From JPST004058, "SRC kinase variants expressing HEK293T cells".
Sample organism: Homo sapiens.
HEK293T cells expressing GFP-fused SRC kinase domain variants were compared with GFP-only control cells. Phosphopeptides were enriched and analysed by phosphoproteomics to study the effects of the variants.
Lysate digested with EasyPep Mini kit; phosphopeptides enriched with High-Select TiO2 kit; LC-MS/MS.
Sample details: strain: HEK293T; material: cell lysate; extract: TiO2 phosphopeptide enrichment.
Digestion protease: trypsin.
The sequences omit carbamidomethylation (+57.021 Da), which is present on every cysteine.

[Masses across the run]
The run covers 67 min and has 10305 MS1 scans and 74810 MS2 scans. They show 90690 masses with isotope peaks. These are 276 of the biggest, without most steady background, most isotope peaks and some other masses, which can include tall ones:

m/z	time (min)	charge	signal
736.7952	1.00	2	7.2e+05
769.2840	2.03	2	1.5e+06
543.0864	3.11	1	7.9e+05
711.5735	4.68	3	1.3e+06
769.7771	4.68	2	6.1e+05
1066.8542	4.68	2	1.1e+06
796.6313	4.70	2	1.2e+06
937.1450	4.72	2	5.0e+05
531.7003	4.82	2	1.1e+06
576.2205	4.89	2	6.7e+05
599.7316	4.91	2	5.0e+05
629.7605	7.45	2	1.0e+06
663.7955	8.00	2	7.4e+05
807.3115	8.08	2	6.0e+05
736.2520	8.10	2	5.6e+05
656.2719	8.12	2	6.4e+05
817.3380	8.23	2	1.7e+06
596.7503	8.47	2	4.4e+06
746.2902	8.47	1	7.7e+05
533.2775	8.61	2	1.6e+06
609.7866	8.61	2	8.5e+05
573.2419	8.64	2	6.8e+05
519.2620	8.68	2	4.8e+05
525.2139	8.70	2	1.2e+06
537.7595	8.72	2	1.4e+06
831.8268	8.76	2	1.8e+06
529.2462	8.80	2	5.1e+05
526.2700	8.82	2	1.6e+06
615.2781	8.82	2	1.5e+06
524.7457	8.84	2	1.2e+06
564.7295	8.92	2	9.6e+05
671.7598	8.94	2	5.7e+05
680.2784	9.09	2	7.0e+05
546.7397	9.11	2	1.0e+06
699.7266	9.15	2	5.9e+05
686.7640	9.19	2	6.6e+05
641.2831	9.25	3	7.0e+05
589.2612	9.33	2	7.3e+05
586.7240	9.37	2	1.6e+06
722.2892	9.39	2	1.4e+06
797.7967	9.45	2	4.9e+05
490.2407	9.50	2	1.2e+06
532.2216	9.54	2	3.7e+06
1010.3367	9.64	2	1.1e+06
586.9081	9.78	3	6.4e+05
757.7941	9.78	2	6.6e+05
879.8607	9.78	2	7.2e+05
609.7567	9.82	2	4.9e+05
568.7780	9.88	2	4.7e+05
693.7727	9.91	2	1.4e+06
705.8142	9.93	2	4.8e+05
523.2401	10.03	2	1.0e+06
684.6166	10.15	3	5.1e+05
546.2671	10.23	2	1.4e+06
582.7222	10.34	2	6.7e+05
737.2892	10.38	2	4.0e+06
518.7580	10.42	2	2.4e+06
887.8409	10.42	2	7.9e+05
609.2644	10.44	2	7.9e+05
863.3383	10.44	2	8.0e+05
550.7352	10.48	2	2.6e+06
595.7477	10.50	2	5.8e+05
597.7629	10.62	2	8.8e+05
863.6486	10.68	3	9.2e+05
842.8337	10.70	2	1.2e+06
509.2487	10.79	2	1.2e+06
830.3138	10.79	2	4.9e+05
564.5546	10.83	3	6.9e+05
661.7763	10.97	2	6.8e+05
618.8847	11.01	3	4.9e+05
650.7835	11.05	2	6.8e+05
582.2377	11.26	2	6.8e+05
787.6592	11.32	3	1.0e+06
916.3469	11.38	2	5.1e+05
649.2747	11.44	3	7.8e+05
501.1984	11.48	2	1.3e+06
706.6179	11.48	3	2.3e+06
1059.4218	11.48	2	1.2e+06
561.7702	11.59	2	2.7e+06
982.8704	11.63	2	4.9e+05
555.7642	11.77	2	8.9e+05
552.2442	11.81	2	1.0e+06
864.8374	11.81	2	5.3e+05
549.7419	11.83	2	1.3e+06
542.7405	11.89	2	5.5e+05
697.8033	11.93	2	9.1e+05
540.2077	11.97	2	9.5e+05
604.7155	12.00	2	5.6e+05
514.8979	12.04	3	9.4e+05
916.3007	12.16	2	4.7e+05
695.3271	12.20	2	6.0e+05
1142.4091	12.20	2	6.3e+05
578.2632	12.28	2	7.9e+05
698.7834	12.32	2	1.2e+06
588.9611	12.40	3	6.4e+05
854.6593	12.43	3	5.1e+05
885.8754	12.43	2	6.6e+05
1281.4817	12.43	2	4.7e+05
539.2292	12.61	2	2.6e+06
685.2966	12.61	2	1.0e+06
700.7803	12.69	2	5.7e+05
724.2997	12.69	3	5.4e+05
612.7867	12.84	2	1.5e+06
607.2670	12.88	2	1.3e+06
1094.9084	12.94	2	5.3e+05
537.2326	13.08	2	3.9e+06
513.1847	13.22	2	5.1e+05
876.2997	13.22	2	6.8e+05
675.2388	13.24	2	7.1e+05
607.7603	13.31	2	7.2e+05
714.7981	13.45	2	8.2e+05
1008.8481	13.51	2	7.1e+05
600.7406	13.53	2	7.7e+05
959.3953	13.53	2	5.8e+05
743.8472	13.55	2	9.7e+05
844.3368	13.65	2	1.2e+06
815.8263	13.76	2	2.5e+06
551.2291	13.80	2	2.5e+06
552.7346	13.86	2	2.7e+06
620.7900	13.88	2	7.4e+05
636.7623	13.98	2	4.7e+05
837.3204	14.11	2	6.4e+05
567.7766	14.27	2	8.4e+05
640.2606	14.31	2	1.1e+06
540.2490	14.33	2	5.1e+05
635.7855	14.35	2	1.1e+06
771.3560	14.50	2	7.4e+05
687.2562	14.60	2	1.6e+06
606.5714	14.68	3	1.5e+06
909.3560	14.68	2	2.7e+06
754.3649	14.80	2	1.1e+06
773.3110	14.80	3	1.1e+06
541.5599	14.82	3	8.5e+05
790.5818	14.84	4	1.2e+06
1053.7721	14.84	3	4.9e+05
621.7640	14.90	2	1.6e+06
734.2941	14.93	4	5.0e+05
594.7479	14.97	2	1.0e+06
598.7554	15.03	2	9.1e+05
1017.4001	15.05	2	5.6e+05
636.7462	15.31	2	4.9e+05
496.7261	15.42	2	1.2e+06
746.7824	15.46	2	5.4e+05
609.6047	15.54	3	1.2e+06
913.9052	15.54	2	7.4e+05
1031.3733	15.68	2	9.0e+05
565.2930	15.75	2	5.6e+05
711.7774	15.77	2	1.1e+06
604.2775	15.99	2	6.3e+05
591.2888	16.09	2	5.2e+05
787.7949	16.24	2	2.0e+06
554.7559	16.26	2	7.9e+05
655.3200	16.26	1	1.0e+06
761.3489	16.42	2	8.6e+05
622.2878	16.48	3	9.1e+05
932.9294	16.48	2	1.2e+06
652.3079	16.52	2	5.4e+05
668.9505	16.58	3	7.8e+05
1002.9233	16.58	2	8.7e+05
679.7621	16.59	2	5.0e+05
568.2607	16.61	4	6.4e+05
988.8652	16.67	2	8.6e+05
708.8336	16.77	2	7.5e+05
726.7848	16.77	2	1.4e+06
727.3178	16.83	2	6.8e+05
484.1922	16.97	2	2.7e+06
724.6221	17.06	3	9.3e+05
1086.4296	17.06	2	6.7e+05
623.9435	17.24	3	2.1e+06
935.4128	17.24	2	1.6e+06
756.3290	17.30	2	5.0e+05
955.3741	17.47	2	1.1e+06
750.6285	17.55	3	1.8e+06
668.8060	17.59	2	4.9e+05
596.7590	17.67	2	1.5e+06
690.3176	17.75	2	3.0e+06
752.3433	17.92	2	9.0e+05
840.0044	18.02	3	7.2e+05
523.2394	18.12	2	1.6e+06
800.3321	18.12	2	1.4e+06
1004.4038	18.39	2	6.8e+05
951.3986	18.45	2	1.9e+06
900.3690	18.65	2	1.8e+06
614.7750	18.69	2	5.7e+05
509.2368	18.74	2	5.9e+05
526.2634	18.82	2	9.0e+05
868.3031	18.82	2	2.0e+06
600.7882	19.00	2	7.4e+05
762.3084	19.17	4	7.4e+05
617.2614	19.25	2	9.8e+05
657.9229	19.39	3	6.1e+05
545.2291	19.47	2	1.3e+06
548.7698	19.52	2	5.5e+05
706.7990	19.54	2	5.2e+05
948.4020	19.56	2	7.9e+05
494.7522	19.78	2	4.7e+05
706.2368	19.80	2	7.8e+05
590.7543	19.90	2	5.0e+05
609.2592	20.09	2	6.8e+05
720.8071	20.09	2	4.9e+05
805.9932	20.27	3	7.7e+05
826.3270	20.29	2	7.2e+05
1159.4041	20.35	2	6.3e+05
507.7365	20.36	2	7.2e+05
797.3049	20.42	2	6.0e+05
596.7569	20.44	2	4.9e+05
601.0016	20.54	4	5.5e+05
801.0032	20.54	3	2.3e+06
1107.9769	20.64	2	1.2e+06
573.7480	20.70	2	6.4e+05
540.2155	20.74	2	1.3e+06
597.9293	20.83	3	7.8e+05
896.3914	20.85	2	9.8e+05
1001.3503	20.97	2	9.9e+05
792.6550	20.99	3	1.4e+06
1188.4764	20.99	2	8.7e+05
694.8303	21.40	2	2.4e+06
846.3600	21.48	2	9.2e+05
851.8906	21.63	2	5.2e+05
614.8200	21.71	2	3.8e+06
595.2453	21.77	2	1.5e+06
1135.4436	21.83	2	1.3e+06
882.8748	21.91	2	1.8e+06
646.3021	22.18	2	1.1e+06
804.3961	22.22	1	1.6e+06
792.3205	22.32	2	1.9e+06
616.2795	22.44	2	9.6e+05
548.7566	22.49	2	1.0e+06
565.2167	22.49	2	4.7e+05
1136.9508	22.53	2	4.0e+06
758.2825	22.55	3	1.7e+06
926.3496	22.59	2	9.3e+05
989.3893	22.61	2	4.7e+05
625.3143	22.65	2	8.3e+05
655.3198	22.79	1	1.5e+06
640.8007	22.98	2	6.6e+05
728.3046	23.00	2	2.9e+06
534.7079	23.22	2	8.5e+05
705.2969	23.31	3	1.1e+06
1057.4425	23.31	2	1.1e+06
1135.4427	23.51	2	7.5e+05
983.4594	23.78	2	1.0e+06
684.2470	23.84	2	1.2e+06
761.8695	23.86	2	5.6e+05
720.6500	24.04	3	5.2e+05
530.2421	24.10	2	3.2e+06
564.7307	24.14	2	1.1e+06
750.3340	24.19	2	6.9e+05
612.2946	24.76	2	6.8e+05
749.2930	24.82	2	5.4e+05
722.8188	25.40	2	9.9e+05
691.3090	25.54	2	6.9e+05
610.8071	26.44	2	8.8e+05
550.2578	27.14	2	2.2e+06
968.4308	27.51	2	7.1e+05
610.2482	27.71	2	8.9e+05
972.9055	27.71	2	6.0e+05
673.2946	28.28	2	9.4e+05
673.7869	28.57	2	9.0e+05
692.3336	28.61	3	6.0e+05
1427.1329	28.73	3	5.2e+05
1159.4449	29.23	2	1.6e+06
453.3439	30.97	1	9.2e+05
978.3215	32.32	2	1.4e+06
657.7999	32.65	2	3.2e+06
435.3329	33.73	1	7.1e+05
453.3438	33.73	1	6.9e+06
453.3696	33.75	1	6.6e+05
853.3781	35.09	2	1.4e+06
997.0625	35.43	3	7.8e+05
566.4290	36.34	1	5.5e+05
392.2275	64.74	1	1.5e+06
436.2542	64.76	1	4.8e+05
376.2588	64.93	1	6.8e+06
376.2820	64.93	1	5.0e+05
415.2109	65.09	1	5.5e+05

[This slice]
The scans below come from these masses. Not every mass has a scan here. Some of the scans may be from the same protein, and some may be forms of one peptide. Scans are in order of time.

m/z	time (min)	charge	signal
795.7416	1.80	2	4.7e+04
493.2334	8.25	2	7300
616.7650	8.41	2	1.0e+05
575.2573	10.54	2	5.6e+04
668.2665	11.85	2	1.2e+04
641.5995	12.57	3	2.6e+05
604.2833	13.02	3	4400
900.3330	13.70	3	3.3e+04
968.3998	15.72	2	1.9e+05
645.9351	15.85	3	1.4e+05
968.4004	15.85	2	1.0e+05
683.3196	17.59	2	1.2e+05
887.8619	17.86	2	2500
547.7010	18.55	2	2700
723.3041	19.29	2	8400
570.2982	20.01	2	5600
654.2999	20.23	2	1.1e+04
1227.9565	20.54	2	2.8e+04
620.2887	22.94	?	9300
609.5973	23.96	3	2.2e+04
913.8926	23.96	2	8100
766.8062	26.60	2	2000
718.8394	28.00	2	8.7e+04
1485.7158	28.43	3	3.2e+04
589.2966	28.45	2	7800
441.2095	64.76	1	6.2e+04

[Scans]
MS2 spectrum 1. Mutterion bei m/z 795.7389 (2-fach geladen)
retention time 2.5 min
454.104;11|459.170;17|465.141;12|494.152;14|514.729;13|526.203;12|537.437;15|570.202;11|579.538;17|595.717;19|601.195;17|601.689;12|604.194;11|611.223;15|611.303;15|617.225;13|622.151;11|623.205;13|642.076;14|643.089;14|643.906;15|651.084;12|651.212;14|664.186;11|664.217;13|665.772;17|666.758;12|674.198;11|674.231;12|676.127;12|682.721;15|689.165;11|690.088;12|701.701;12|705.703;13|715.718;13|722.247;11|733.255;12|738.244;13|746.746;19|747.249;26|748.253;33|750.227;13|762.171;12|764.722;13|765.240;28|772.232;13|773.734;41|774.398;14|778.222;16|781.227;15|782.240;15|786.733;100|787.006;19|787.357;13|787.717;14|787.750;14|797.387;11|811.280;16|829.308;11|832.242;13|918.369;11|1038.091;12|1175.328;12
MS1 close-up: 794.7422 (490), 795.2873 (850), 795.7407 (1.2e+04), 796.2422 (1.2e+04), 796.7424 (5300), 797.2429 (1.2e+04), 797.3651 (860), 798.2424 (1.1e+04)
Best hit: no confident match

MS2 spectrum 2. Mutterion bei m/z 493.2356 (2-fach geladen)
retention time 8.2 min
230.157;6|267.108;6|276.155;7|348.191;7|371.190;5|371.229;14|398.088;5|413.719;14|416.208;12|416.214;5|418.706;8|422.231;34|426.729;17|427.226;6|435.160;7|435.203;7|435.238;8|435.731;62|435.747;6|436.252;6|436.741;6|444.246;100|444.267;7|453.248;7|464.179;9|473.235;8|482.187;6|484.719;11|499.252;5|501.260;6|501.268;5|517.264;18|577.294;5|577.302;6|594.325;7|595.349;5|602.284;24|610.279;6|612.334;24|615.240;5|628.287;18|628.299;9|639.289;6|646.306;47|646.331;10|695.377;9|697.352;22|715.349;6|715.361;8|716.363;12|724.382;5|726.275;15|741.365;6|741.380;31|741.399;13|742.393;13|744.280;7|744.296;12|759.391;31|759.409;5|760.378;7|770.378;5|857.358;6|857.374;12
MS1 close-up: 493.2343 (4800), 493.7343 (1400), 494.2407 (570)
Best hit: KIETS(ph)AEK
How sure: highly likely
Next best: KIET(ph)SAEK [less likely]
From: Tetratricopeptide repeat protein 14 (TTC14, Q96N46)
Peak annotations (best match): 276.155 y(2)+ | 371.190 b(7)-H3PO4++ | 371.229 b(3)+ | 416.214 y(4)-H3PO4+ | 444.246 parent-H3PO4++ | 484.719 parent-NH3++ | 517.264 y(5)-H3PO4+ | 612.334 b(6)-H3PO4+ | 615.240 y(5)+ | 646.306 y(6)-H3PO4+ | 726.275 y(6)-H2O+ | 741.380 b(7)-H3PO4+ | 744.280 y(6)+ | 759.391 y(7)-H3PO4+ | 857.358 y(7)+

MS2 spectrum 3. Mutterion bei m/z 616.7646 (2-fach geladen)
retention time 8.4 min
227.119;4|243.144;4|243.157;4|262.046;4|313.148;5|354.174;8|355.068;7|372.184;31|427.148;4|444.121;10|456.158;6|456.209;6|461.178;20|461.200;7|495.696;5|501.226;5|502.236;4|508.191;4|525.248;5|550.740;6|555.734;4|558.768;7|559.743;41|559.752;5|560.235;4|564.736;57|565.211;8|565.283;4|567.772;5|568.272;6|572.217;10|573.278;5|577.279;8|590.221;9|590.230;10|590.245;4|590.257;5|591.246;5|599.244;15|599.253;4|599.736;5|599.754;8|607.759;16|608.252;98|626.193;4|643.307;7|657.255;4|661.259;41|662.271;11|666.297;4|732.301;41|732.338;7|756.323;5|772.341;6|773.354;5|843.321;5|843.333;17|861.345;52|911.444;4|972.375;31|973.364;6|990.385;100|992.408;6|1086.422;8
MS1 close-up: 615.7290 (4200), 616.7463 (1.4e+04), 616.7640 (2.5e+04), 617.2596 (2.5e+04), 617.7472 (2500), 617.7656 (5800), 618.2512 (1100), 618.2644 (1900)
Best hit: NKEEAAEY(ph)AK
How sure: almost certain
From: Small ribosomal subunit protein eS6 (RPS6, P62753)
Peak annotations: 243.144 b(2)+ | 313.148 b(6)-H2O++ | 354.174 b(3)-H2O+ | 372.184 b(3)+ | 461.178 y(3)+ | 495.696 y(8)++ | 501.226 b(4)+ | 508.191 b(8)++ | 550.740 y(9)-H2O++ | 559.743 y(9)++ | 567.772 parent-H3PO4++ | 568.272 parent-H3PO4++ iso1 | 572.217 y(4)-H2O+ | 590.221 y(4)+ | 607.759 parent-H2O++ | 608.252 parent-NH3++ | 643.307 b(6)+ | 661.259 y(5)+ | 732.301 y(6)+ | 772.341 b(7)+ | 843.333 y(7)-H2O+ | 861.345 y(7)+ | 972.375 y(8)-H2O+ | 973.364 y(8)-NH3+ | 990.385 y(8)+ | 1086.422 b(9)+

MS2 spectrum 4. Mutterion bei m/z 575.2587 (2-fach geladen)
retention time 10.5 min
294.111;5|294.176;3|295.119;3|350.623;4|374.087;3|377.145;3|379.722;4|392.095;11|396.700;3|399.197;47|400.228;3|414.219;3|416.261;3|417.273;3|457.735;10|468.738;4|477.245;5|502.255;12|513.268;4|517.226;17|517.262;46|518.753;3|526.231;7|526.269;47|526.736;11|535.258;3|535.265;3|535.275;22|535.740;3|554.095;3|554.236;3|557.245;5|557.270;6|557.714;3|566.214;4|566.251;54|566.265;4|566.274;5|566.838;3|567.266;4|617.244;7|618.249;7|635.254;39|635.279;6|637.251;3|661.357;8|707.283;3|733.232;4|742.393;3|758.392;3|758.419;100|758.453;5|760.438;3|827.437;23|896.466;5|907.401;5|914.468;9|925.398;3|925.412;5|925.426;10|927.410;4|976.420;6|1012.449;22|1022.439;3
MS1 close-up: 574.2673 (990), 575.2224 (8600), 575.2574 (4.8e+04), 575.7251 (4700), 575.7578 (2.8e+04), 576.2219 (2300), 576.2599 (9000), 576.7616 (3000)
Best hit: HSS(ph)PSGTVAAR
How sure: almost certain
From: Adenomatous polyposis coli protein (APC, P25054)
Peak annotations: 374.087 b(3)-H2O+ | 392.095 b(3)+ | 414.219 y(9)-H3PO4++ | 416.261 y(4)+ | 457.735 y(10)-H3PO4++ | 513.268 internal PSGTVA | 526.269 parent-H3PO4++ | 566.251 parent-H2O++ | 661.357 y(7)+ | 758.419 y(8)+ | 827.437 y(9)-H3PO4+ | 907.401 y(9)-H2O+ | 914.468 y(10)-H3PO4+ | 925.412 y(9)+ | 1012.449 y(10)+

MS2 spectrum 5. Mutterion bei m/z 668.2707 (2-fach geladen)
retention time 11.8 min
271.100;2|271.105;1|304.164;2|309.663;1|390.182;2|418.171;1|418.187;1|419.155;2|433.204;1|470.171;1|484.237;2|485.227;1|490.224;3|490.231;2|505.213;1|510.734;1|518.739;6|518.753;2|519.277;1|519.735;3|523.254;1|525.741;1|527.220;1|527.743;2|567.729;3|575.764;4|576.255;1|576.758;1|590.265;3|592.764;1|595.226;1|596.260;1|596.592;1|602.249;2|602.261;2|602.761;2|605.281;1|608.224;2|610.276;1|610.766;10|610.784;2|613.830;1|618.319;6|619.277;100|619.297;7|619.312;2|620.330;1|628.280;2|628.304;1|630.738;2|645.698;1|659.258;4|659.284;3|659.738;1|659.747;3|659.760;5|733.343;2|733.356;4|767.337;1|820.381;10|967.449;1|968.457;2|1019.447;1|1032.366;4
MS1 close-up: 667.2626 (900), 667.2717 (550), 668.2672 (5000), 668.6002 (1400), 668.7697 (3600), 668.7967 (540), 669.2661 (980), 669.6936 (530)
Best hit: SNS(ph)FSDKGEER
How sure: highly likely
From: Cytoplasmic dynein 2 intermediate chain 1 (DYNC2I1, Q8WVS4)
Peak annotations: 271.105 b(3)-H3PO4+ | 304.164 y(2)+ | 309.663 y(5)++ | 418.171 b(4)-H3PO4+ | 433.204 y(3)+ | 490.224 y(4)+ | 518.739 y(9)-H3PO4++ | 567.729 y(9)++ | 575.764 y(10)-H3PO4++ | 618.319 y(5)+ | 619.277 parent-H3PO4++ | 659.258 parent-H2O++ | 659.747 parent-NH3++ | 733.343 y(6)+ | 820.381 y(7)+ | 967.449 y(8)+ | 1032.366 b(9)+

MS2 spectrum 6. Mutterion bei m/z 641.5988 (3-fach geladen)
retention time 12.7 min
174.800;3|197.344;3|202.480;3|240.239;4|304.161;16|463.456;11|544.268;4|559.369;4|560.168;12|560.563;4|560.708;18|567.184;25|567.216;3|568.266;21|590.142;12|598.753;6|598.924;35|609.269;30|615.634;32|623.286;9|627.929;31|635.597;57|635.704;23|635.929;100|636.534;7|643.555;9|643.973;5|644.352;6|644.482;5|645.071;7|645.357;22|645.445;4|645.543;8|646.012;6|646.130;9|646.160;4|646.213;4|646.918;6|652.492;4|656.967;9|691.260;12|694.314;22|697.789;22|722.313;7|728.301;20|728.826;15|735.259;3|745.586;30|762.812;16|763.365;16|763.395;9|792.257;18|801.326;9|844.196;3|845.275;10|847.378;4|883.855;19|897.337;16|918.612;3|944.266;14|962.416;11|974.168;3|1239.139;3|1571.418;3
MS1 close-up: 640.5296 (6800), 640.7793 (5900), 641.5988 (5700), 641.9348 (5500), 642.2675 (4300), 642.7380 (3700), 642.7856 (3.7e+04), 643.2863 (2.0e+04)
Best hit: ERDQGGFGDRNEY(ph)GSR
How sure: about even
Next best: ERDQGGFGDRNEYGS(ph)R [less likely]
From: Far upstream element-binding protein 2 (KHSRP, Q92945), if the peptide is right
Peak annotations (best match): 567.216 y(9)++ | 635.597 parent-H2O+++ | 635.929 parent-NH3+++ | 697.789 y(12)++ | 847.378 b(8)+

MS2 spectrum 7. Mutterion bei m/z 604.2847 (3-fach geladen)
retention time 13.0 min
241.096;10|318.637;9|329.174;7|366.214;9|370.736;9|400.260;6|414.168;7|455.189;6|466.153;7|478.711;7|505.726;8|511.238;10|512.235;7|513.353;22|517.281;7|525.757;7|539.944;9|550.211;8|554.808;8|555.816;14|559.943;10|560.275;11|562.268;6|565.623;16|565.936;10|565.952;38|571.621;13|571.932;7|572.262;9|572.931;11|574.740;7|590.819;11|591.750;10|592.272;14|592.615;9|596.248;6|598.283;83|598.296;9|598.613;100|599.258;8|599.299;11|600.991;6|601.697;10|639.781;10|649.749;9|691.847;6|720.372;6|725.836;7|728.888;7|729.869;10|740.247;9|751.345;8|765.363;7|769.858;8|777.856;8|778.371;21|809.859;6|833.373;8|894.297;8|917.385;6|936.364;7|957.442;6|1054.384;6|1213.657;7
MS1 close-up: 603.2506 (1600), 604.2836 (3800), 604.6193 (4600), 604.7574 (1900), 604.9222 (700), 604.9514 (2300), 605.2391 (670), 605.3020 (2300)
Best hit: QQSSSSKGDS(ph)PELKPR
How sure: more likely than not
From: Disabled homolog 2-interacting protein (DAB2IP, Q5VWQ8), if the peptide is right
Peak annotations: 400.260 y(3)+ | 414.168 b(4)-NH3+ | 511.238 y(8)++ | 513.353 y(4)+ | 554.808 y(10)-H3PO4++ | 571.621 parent-H3PO4+++ | 598.283 parent-H2O+++ | 598.613 parent-NH3+++ | 649.749 b(12)++ | 725.836 y(13)-NH3++ | 728.888 y(14)-H3PO4++ | 777.856 y(14)++ | 809.859 b(15)-H2O++ | 833.373 y(15)-NH3++ | 1054.384 b(10)-H2O+

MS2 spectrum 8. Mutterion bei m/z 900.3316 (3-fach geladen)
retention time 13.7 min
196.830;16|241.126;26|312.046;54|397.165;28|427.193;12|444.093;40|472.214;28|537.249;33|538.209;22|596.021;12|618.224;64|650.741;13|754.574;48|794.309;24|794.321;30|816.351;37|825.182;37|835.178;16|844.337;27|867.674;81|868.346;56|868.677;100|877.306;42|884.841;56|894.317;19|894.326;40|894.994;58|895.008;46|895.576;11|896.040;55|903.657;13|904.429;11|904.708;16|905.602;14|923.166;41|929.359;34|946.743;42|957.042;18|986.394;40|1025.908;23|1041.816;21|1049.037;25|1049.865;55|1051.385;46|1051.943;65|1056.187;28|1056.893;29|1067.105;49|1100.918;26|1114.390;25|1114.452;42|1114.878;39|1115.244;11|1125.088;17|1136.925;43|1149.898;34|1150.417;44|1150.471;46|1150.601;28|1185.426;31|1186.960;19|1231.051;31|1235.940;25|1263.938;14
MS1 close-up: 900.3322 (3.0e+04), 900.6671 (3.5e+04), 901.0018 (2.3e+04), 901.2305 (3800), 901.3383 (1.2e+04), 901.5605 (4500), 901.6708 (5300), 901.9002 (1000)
Best hit: NNTAAETEDDES(ph)DGEDRGGGTS(ph)GVR
How sure: less likely
Next best: NNTAAETEDDESDGEDRGGGT(ph)S(ph)GVR [less likely]; NNTAAETEDDES(ph)DGEDRGGGT(ph)SGVR [less likely]
From: a variant or close relative of Nipped-B-like protein (NIPBL, Q6KC79)
Peak annotations (best match): 472.214 b(5)+ | 867.674 parent-H3PO4+++ | 877.306 y(16)++ | 894.326 parent-H2O+++ | 929.359 b(9)-NH3+ | 1049.865 y(19)++ | 1100.918 y(21)-H3PO4++ | 1114.390 y(20)++ | 1149.898 y(21)++ | 1185.426 y(22)++ | 1186.960 y(23)-H3PO4++ | 1235.940 y(23)++

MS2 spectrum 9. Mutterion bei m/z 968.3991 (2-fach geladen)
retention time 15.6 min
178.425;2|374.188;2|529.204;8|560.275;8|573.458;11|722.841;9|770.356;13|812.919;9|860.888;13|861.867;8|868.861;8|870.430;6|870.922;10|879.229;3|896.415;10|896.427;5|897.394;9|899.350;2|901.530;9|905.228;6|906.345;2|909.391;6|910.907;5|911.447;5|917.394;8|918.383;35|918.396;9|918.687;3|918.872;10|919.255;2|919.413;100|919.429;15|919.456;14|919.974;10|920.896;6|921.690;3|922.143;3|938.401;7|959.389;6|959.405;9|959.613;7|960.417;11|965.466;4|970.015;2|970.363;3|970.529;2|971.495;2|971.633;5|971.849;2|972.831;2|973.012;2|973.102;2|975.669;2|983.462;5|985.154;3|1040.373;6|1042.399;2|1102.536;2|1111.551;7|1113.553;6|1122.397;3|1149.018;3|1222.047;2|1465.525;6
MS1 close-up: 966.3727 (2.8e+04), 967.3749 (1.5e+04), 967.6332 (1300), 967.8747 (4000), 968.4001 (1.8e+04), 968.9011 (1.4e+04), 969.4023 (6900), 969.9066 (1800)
Best hit: LS(ph)SLRASTSKS(ph)ESS(ph)QK
How sure: less likely
Next best: LSS(ph)LRASTSKS(ph)ESS(ph)QK [less likely]; LS(ph)SLRASTSKS(ph)ES(ph)SQK [less likely]; LSS(ph)LRASTSKS(ph)ES(ph)SQK [less likely]
From: Small ribosomal subunit protein eS6 (RPS6, P62753), if the peptide is right
Peak annotations (best match): 529.204 y(4)+ | 560.275 y(5)-H3PO4+ | 896.427 b(8)+ | 919.413 parent-H3PO4++ | 959.389 parent-H2O++ | 983.462 b(9)+ | 1040.373 y(8)+ | 1111.551 b(10)+

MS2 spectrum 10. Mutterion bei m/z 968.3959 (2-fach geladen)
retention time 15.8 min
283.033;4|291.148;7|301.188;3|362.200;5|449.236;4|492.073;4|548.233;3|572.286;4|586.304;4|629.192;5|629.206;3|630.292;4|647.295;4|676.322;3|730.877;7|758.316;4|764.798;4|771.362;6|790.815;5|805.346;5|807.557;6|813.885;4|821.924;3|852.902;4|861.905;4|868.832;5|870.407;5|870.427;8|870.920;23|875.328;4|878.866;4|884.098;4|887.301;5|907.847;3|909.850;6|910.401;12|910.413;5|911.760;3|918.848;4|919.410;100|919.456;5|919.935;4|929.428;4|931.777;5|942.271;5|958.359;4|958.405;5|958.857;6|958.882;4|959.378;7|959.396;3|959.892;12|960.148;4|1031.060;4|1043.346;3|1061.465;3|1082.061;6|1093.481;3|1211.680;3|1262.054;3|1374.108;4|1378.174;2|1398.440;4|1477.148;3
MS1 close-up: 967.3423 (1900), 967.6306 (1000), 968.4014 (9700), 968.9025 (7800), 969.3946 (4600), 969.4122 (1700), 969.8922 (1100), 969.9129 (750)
Best hit: unknown

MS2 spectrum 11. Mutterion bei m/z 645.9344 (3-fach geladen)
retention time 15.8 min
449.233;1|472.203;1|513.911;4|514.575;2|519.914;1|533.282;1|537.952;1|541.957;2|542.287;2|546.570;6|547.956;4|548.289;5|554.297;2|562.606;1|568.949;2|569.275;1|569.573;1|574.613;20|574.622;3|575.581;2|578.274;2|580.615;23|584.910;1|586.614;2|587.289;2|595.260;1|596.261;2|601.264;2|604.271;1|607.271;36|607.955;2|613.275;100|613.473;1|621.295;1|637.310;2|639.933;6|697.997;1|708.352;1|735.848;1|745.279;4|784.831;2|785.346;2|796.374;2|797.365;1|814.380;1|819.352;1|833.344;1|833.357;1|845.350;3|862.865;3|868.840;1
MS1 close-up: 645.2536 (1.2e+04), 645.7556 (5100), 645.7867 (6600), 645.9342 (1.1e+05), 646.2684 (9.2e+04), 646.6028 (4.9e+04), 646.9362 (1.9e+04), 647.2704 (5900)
Best hit: LSS(ph)LRAS(ph)TSKS(ph)ESSQK
How sure: less likely
Next best: LSS(ph)LRASTS(ph)KS(ph)ESSQK [less likely]; LSS(ph)LRAST(ph)SKS(ph)ESSQK [less likely]
From: Small ribosomal subunit protein eS6 (RPS6, P62753), if the peptide is right
Peak annotations (best match): 449.233 y(4)+ | 578.274 y(5)+ | 596.261 b(10)++ | 601.264 y(11)-H3PO4++ | 613.275 parent-H3PO4+++ | 637.310 b(5)+ | 639.933 parent-H2O+++ | 708.352 b(6)+ | 735.848 y(13)-H3PO4++ | 745.279 y(6)+ | 784.831 y(13)++ | 819.352 y(14)-H3PO4++ | 862.865 y(15)-H3PO4++

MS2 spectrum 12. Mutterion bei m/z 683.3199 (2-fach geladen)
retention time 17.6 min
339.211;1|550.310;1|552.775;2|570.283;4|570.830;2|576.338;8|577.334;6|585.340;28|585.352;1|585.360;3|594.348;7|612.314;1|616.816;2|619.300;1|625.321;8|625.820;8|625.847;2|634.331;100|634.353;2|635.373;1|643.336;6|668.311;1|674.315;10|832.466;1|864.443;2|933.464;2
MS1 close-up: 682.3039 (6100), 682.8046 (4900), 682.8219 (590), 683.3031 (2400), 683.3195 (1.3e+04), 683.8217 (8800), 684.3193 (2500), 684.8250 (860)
Best hit: RLS(ph)SLRAS(ph)TSK
How sure: less likely
Next best: RLS(ph)S(ph)LRASTSK [less likely]; RLS(ph)SLRASTS(ph)K [less likely]; RLSS(ph)LRAS(ph)TSK [less likely]
From: Small ribosomal subunit protein eS6 (RPS6, P62753), if the peptide is right
Peak annotations (best match): 339.211 b(3)-H3PO4+ | 619.300 b(5)-H2O+ | 634.331 parent-H3PO4++ | 674.315 parent-H2O++ | 864.443 b(7)+ | 933.464 b(8)-H3PO4+

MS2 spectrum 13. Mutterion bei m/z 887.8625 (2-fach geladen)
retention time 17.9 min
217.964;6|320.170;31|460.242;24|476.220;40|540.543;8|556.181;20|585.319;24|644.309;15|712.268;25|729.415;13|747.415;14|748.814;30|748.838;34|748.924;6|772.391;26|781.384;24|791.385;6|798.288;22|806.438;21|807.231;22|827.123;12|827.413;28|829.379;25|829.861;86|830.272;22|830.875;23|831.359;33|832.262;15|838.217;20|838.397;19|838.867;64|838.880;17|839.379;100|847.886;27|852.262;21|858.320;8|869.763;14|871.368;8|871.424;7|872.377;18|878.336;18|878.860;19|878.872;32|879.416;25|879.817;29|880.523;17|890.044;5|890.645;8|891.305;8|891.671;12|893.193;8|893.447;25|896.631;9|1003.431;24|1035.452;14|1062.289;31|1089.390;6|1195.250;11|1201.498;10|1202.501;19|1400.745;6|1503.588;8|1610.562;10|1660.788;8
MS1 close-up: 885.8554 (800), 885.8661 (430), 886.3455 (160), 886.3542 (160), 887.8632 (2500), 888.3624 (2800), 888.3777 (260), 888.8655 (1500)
Best hit: YRSS(ph)PTVY(ph)NSPTDK
How sure: about even
Next best: YRSS(ph)PTVYNS(ph)PTDK [less likely]; YRS(ph)SPTVY(ph)NSPTDK [less likely]
From: Transmembrane protein 209 (TMEM209, Q96SK2)
Peak annotations (best match): 320.170 b(2)+ | 460.242 y(4)+ | 476.220 b(4)-H3PO4+ | 556.181 b(4)-H2O+ | 838.867 parent-H3PO4++ | 871.368 b(7)+ | 878.860 parent-H2O++ | 1003.431 y(8)+ | 1201.498 y(10)+ | 1610.562 b(13)-H2O+

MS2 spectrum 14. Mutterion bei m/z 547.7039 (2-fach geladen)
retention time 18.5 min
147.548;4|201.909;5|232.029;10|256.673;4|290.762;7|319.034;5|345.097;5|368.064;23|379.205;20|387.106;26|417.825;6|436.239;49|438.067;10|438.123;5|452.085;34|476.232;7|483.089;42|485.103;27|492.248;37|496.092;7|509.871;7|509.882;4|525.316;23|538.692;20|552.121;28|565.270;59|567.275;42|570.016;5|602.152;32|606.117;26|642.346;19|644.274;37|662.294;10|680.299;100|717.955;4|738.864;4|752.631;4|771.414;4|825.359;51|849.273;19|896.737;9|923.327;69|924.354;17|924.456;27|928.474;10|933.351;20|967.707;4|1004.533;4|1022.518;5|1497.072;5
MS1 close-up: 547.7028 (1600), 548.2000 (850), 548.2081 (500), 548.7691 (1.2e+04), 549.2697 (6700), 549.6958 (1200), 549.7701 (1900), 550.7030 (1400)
Best hit: GNY(ph)DEGFGR
How sure: almost certain
From: LIM domain-containing protein 2 (LIMD2, Q9BT23)
Peak annotations: 379.205 y(3)+ | 387.106 a(3)+ | 538.692 parent-H2O++ | 565.270 y(5)+ | 602.152 internal NY(ph)DE | 662.294 y(6)-H2O+ | 680.299 y(6)+ | 923.327 y(7)+

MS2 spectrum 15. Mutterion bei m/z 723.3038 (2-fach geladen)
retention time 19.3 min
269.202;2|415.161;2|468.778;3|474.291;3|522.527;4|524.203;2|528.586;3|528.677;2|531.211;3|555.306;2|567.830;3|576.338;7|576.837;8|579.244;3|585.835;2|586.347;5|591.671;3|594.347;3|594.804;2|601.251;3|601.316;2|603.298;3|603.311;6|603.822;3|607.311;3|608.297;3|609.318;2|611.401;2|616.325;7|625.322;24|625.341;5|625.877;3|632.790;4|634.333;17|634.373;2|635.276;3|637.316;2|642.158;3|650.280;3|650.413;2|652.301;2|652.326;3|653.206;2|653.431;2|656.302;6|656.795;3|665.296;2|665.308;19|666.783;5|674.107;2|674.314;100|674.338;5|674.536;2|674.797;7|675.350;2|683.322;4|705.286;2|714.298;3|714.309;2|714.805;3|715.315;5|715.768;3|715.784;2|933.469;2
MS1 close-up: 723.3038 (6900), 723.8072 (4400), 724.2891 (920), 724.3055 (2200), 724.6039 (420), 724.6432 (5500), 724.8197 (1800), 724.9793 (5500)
Best hit: RLS(ph)SLRAS(ph)TS(ph)K
How sure: less likely
Next best: RLSS(ph)LRAS(ph)TS(ph)K [less likely]
From: Small ribosomal subunit protein eS6 (RPS6, P62753), if the peptide is right
Peak annotations (best match): 415.161 y(3)+ | 601.251 b(10)-H3PO4++ | 637.316 b(5)+ | 653.206 y(5)+ | 674.314 parent-H3PO4++ | 714.298 parent-H2O++ | 714.805 parent-H2O++ iso1 | 933.469 b(8)-H3PO4+

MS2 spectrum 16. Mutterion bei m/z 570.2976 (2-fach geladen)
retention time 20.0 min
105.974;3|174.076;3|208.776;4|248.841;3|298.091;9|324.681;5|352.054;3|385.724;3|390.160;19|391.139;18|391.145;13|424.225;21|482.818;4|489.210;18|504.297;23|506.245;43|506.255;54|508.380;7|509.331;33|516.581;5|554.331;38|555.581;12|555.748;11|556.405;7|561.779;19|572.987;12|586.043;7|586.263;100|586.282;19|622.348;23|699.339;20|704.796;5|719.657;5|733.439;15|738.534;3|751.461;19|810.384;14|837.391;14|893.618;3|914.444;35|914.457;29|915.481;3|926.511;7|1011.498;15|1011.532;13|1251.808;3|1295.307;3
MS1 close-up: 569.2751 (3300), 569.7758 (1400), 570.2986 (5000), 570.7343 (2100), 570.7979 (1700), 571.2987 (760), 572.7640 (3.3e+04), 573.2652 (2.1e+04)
Best hit: KPSQLPVY(ph)K
How sure: almost certain
From: Adenomatous polyposis coli protein (APC, P25054)
Peak annotations: 424.225 b(4)-NH3+ | 489.210 y(3)+ | 506.245 y(8)++ | 554.331 b(5)+ | 561.779 parent-NH3++ | 586.263 y(4)+ | 699.339 y(5)+ | 810.384 y(6)-NH3+ | 914.444 y(7)+ | 1011.498 y(8)+

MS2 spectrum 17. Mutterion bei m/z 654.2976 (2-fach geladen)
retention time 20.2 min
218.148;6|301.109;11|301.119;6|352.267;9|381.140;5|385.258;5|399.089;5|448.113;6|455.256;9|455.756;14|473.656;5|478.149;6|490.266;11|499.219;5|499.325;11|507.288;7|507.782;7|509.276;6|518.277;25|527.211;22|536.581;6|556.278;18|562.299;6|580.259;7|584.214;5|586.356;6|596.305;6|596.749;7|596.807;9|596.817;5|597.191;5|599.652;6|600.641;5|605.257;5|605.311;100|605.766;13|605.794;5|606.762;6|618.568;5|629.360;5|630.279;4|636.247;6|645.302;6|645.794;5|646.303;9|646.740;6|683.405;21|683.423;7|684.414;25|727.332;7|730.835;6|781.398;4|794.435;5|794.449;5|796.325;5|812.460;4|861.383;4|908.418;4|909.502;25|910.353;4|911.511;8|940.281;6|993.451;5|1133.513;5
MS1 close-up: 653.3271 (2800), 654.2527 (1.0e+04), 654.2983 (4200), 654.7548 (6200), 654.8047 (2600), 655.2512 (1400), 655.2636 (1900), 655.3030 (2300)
Best hit: SSGS(ph)PEPSPAIAK
How sure: highly likely
From: DDB1- and CUL4-associated factor 15 (DCAF15, Q66K64)
Peak annotations: 218.148 y(2)+ | 301.109 b(4)-H3PO4+ | 399.089 b(4)+ | 455.256 y(9)++ | 499.325 y(5)+ | 518.277 y(11)-H3PO4++ | 527.211 b(6)-H3PO4+ | 586.356 y(6)+ | 605.311 parent-H3PO4++ | 645.302 parent-H2O++ | 645.794 parent-NH3++ | 683.405 y(7)+ | 794.435 y(8)-H2O+ | 812.460 y(8)+ | 909.502 y(9)+ | 1133.513 y(11)+

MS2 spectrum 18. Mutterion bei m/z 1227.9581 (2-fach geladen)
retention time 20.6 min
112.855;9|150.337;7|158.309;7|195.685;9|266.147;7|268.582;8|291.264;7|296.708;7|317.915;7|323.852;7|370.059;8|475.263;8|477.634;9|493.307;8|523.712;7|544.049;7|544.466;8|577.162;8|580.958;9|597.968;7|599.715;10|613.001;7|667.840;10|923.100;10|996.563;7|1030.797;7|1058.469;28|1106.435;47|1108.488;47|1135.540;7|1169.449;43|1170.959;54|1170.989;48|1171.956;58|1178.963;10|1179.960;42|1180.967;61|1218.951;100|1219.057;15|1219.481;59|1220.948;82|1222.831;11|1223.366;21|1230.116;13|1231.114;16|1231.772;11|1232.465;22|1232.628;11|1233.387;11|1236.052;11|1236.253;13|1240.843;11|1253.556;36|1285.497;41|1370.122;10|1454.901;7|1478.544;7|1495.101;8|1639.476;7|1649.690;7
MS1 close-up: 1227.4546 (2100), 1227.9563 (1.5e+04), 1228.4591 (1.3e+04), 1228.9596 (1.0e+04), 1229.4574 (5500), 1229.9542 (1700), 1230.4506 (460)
Best hit: none found

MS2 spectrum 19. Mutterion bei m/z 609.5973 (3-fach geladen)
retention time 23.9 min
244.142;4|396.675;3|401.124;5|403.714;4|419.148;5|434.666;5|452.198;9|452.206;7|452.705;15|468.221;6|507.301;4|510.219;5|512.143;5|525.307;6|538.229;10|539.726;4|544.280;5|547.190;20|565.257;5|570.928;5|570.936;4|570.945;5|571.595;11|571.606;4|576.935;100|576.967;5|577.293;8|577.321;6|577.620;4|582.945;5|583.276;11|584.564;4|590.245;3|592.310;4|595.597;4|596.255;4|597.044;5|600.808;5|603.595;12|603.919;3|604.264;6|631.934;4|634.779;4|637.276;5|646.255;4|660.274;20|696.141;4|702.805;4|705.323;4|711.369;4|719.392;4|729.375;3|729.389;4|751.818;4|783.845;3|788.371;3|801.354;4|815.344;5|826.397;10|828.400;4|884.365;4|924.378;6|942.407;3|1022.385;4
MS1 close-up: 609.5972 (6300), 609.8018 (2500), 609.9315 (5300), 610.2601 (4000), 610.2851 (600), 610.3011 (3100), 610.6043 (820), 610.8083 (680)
Best hit: RVS(ph)ISEGDDKIEY(ph)R
How sure: highly likely
Next best: RVSIS(ph)EGDDKIEY(ph)R [less likely]
From: rRNA 2'-O-methyltransferase fibrillarin (FBL, P22087)
Peak annotations (best match): 396.675 b(7)-NH3++ | 401.124 y(2)-NH3+ | 452.198 y(6)++ | 525.307 b(5)-H3PO4+ | 538.229 y(8)++ | 547.190 y(3)+ | 576.935 parent-H3PO4+++ | 603.595 parent-H2O+++ | 603.919 parent-NH3+++ | 646.255 y(10)++ | 660.274 y(4)+ | 702.805 y(11)++ | 705.323 b(12)++ | 711.369 b(7)-H3PO4+ | 788.371 y(5)+ | 826.397 b(8)-H3PO4+ | 924.378 b(8)+ | 1022.385 b(9)-NH3+

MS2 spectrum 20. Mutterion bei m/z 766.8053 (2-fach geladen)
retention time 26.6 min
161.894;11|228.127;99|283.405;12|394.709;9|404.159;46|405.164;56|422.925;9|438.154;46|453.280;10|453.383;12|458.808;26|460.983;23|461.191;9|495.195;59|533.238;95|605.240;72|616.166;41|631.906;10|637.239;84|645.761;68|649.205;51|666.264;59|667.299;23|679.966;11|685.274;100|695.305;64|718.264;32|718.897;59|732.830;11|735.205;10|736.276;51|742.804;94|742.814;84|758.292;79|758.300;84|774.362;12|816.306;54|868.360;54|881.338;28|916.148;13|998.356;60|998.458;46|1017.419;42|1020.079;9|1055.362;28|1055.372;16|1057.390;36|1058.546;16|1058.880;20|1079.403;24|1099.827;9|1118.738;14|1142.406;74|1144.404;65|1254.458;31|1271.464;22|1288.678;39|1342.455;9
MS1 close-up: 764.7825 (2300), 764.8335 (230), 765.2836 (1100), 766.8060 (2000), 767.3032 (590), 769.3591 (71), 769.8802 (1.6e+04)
Best hit: YVQSGMMMSQY(ph)K
How sure: almost certain
From: Nipped-B-like protein (NIPBL, Q6KC79)
Peak annotations: 404.159 internal QSGM | 605.240 y(4)+ | 685.274 y(11)++ | 718.264 y(5)-H2O+ | 736.276 y(5)+ | 758.292 parent-NH3++ | 998.356 y(7)+ | 1055.372 y(8)+ | 1142.406 y(9)+

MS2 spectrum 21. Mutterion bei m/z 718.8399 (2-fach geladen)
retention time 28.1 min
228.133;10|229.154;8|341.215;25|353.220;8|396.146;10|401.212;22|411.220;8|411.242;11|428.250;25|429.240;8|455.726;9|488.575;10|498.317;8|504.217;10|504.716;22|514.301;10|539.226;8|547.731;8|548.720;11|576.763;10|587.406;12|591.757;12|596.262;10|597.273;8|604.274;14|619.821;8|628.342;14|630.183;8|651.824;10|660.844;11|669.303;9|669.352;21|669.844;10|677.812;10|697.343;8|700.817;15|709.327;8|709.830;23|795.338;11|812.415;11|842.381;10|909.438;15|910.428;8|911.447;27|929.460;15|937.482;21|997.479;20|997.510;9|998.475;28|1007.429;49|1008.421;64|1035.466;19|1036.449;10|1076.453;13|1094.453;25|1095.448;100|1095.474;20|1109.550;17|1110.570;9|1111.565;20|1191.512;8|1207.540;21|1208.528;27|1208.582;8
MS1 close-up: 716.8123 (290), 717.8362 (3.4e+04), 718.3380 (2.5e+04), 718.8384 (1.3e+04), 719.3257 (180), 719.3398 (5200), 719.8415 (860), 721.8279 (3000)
Best hit: VQISPDS(ph)GGLPER selected as M+2
How sure: highly likely
From: Far upstream element-binding protein 2 (KHSRP, Q92945)
Peak annotations: 228.133 b(2)+ | 341.215 b(3)+ | 401.212 y(3)+ | 411.220 b(4)-NH3+ | 428.250 b(4)+ | 504.217 y(9)++ | 504.716 y(9)++ iso1 | 514.301 y(4)+ | 539.226 y(10)-NH3++ | 547.731 y(10)++ | 604.274 y(11)++ | 628.342 y(6)+ | 709.327 parent-NH3++ | 709.830 parent-NH3++ iso1 | 795.338 y(7)+ | 909.438 y(9)-H3PO4+ | 1007.429 y(9)+ | 1076.453 y(10)-H2O+ | 1094.453 y(10)+ | 1095.448 y(10)+ iso1 | 1109.550 y(11)-H3PO4+ | 1207.540 y(11)+

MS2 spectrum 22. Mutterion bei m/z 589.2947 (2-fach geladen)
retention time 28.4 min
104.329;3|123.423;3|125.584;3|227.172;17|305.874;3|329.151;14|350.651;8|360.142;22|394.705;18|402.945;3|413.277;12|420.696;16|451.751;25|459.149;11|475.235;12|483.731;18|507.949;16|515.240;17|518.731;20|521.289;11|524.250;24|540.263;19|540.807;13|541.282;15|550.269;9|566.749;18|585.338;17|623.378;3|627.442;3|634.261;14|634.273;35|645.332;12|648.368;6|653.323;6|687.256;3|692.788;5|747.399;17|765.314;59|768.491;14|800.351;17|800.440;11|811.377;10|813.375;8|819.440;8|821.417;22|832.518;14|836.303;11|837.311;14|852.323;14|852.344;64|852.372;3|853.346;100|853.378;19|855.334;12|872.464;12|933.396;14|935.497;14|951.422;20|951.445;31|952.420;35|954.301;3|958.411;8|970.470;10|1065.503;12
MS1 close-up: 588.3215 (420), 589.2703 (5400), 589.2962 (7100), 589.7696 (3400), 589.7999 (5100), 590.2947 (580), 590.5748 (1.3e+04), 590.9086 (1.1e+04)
Best hit: LLVSMCQGNR
How sure: highly likely
From: Annexin A7 (ANXA7, P20073)
Peak annotations: 227.172 b(2)+ | 413.277 b(4)+ | 634.273 y(5)+ | 765.314 y(6)+ | 852.344 y(7)+ | 933.396 y(8)-H2O+ | 951.422 y(8)+

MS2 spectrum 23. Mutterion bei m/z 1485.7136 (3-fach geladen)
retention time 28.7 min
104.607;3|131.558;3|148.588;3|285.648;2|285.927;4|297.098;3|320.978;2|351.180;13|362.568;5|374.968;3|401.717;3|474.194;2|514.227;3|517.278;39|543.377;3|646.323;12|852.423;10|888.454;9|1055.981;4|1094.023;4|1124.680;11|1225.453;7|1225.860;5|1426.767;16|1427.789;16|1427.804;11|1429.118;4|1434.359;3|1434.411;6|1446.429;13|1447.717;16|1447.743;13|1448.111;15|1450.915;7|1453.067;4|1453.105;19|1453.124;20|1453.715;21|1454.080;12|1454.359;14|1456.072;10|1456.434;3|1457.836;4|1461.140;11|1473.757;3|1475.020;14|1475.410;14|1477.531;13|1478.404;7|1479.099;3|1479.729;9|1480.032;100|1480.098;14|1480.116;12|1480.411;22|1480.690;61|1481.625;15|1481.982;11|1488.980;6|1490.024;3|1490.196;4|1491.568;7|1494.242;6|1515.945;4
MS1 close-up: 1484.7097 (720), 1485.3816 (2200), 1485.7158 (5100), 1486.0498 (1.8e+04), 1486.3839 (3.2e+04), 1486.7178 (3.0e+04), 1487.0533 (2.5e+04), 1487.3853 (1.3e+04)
Best hit: no peptide assigned

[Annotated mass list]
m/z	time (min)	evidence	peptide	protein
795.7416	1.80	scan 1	unlabelled	-
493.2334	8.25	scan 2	KIETS(ph)AEK (site uncertain)	TTC14
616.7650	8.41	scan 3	NKEEAAEY(ph)AK	RPS6
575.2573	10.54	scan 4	HSS(ph)PSGTVAAR	APC
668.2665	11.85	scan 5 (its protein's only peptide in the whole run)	SNS(ph)FSDKGEER	DYNC2I1 (rests on one peptide)
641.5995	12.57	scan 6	ERDQGGFGDRNEY(ph)GSR (only a guess)	KHSRP, if the peptide is right
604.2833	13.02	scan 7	QQSSSSKGDS(ph)PELKPR (uncertain)	DAB2IP, if the peptide is right
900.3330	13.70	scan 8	NNTAAETEDDES(ph)DGEDRGGGTS(ph)GVR (site uncertain)	a variant or close relative of NIPBL
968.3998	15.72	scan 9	LS(ph)SLRASTSKS(ph)ESS(ph)QK (only a guess)	RPS6, if the peptide is right
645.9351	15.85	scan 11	LSS(ph)LRAS(ph)TSKS(ph)ESSQK (only a guess)	RPS6, if the peptide is right
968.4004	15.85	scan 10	unlabelled	-
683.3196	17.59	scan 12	RLS(ph)SLRAS(ph)TSK (only a guess)	RPS6, if the peptide is right
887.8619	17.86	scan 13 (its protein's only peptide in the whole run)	YRSS(ph)PTVY(ph)NSPTDK (site uncertain)	TMEM209 (rests on one peptide)
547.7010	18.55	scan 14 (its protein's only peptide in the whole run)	GNY(ph)DEGFGR	LIMD2 (rests on one peptide)
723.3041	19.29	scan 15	RLS(ph)SLRAS(ph)TS(ph)K (only a guess)	RPS6, if the peptide is right
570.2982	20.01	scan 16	KPSQLPVY(ph)K	APC
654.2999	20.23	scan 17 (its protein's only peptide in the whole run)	SSGS(ph)PEPSPAIAK	DCAF15 (rests on one peptide)
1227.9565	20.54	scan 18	unlabelled	-
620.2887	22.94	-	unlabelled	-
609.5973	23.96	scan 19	RVS(ph)ISEGDDKIEY(ph)R (site uncertain)	FBL
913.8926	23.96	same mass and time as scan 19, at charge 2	RVS(ph)ISEGDDKIEY(ph)R (site uncertain)	FBL
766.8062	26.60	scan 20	YVQSGMMMSQY(ph)K	NIPBL
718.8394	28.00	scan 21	VQISPDS(ph)GGLPER selected as M+2	KHSRP
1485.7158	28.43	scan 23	unlabelled	-
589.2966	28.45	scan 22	LLVSMCQGNR	ANXA7
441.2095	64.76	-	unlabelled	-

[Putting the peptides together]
- Scans 4 and 16: 2 peptides of Adenomatous polyposis coli protein (APC, P25054). These scans cover residues 1608-1616 and 2770-2780 of its 2843 residues.
- Scans 8 and 20: 2 peptides of Nipped-B-like protein (NIPBL, Q6KC79) or of its close relatives.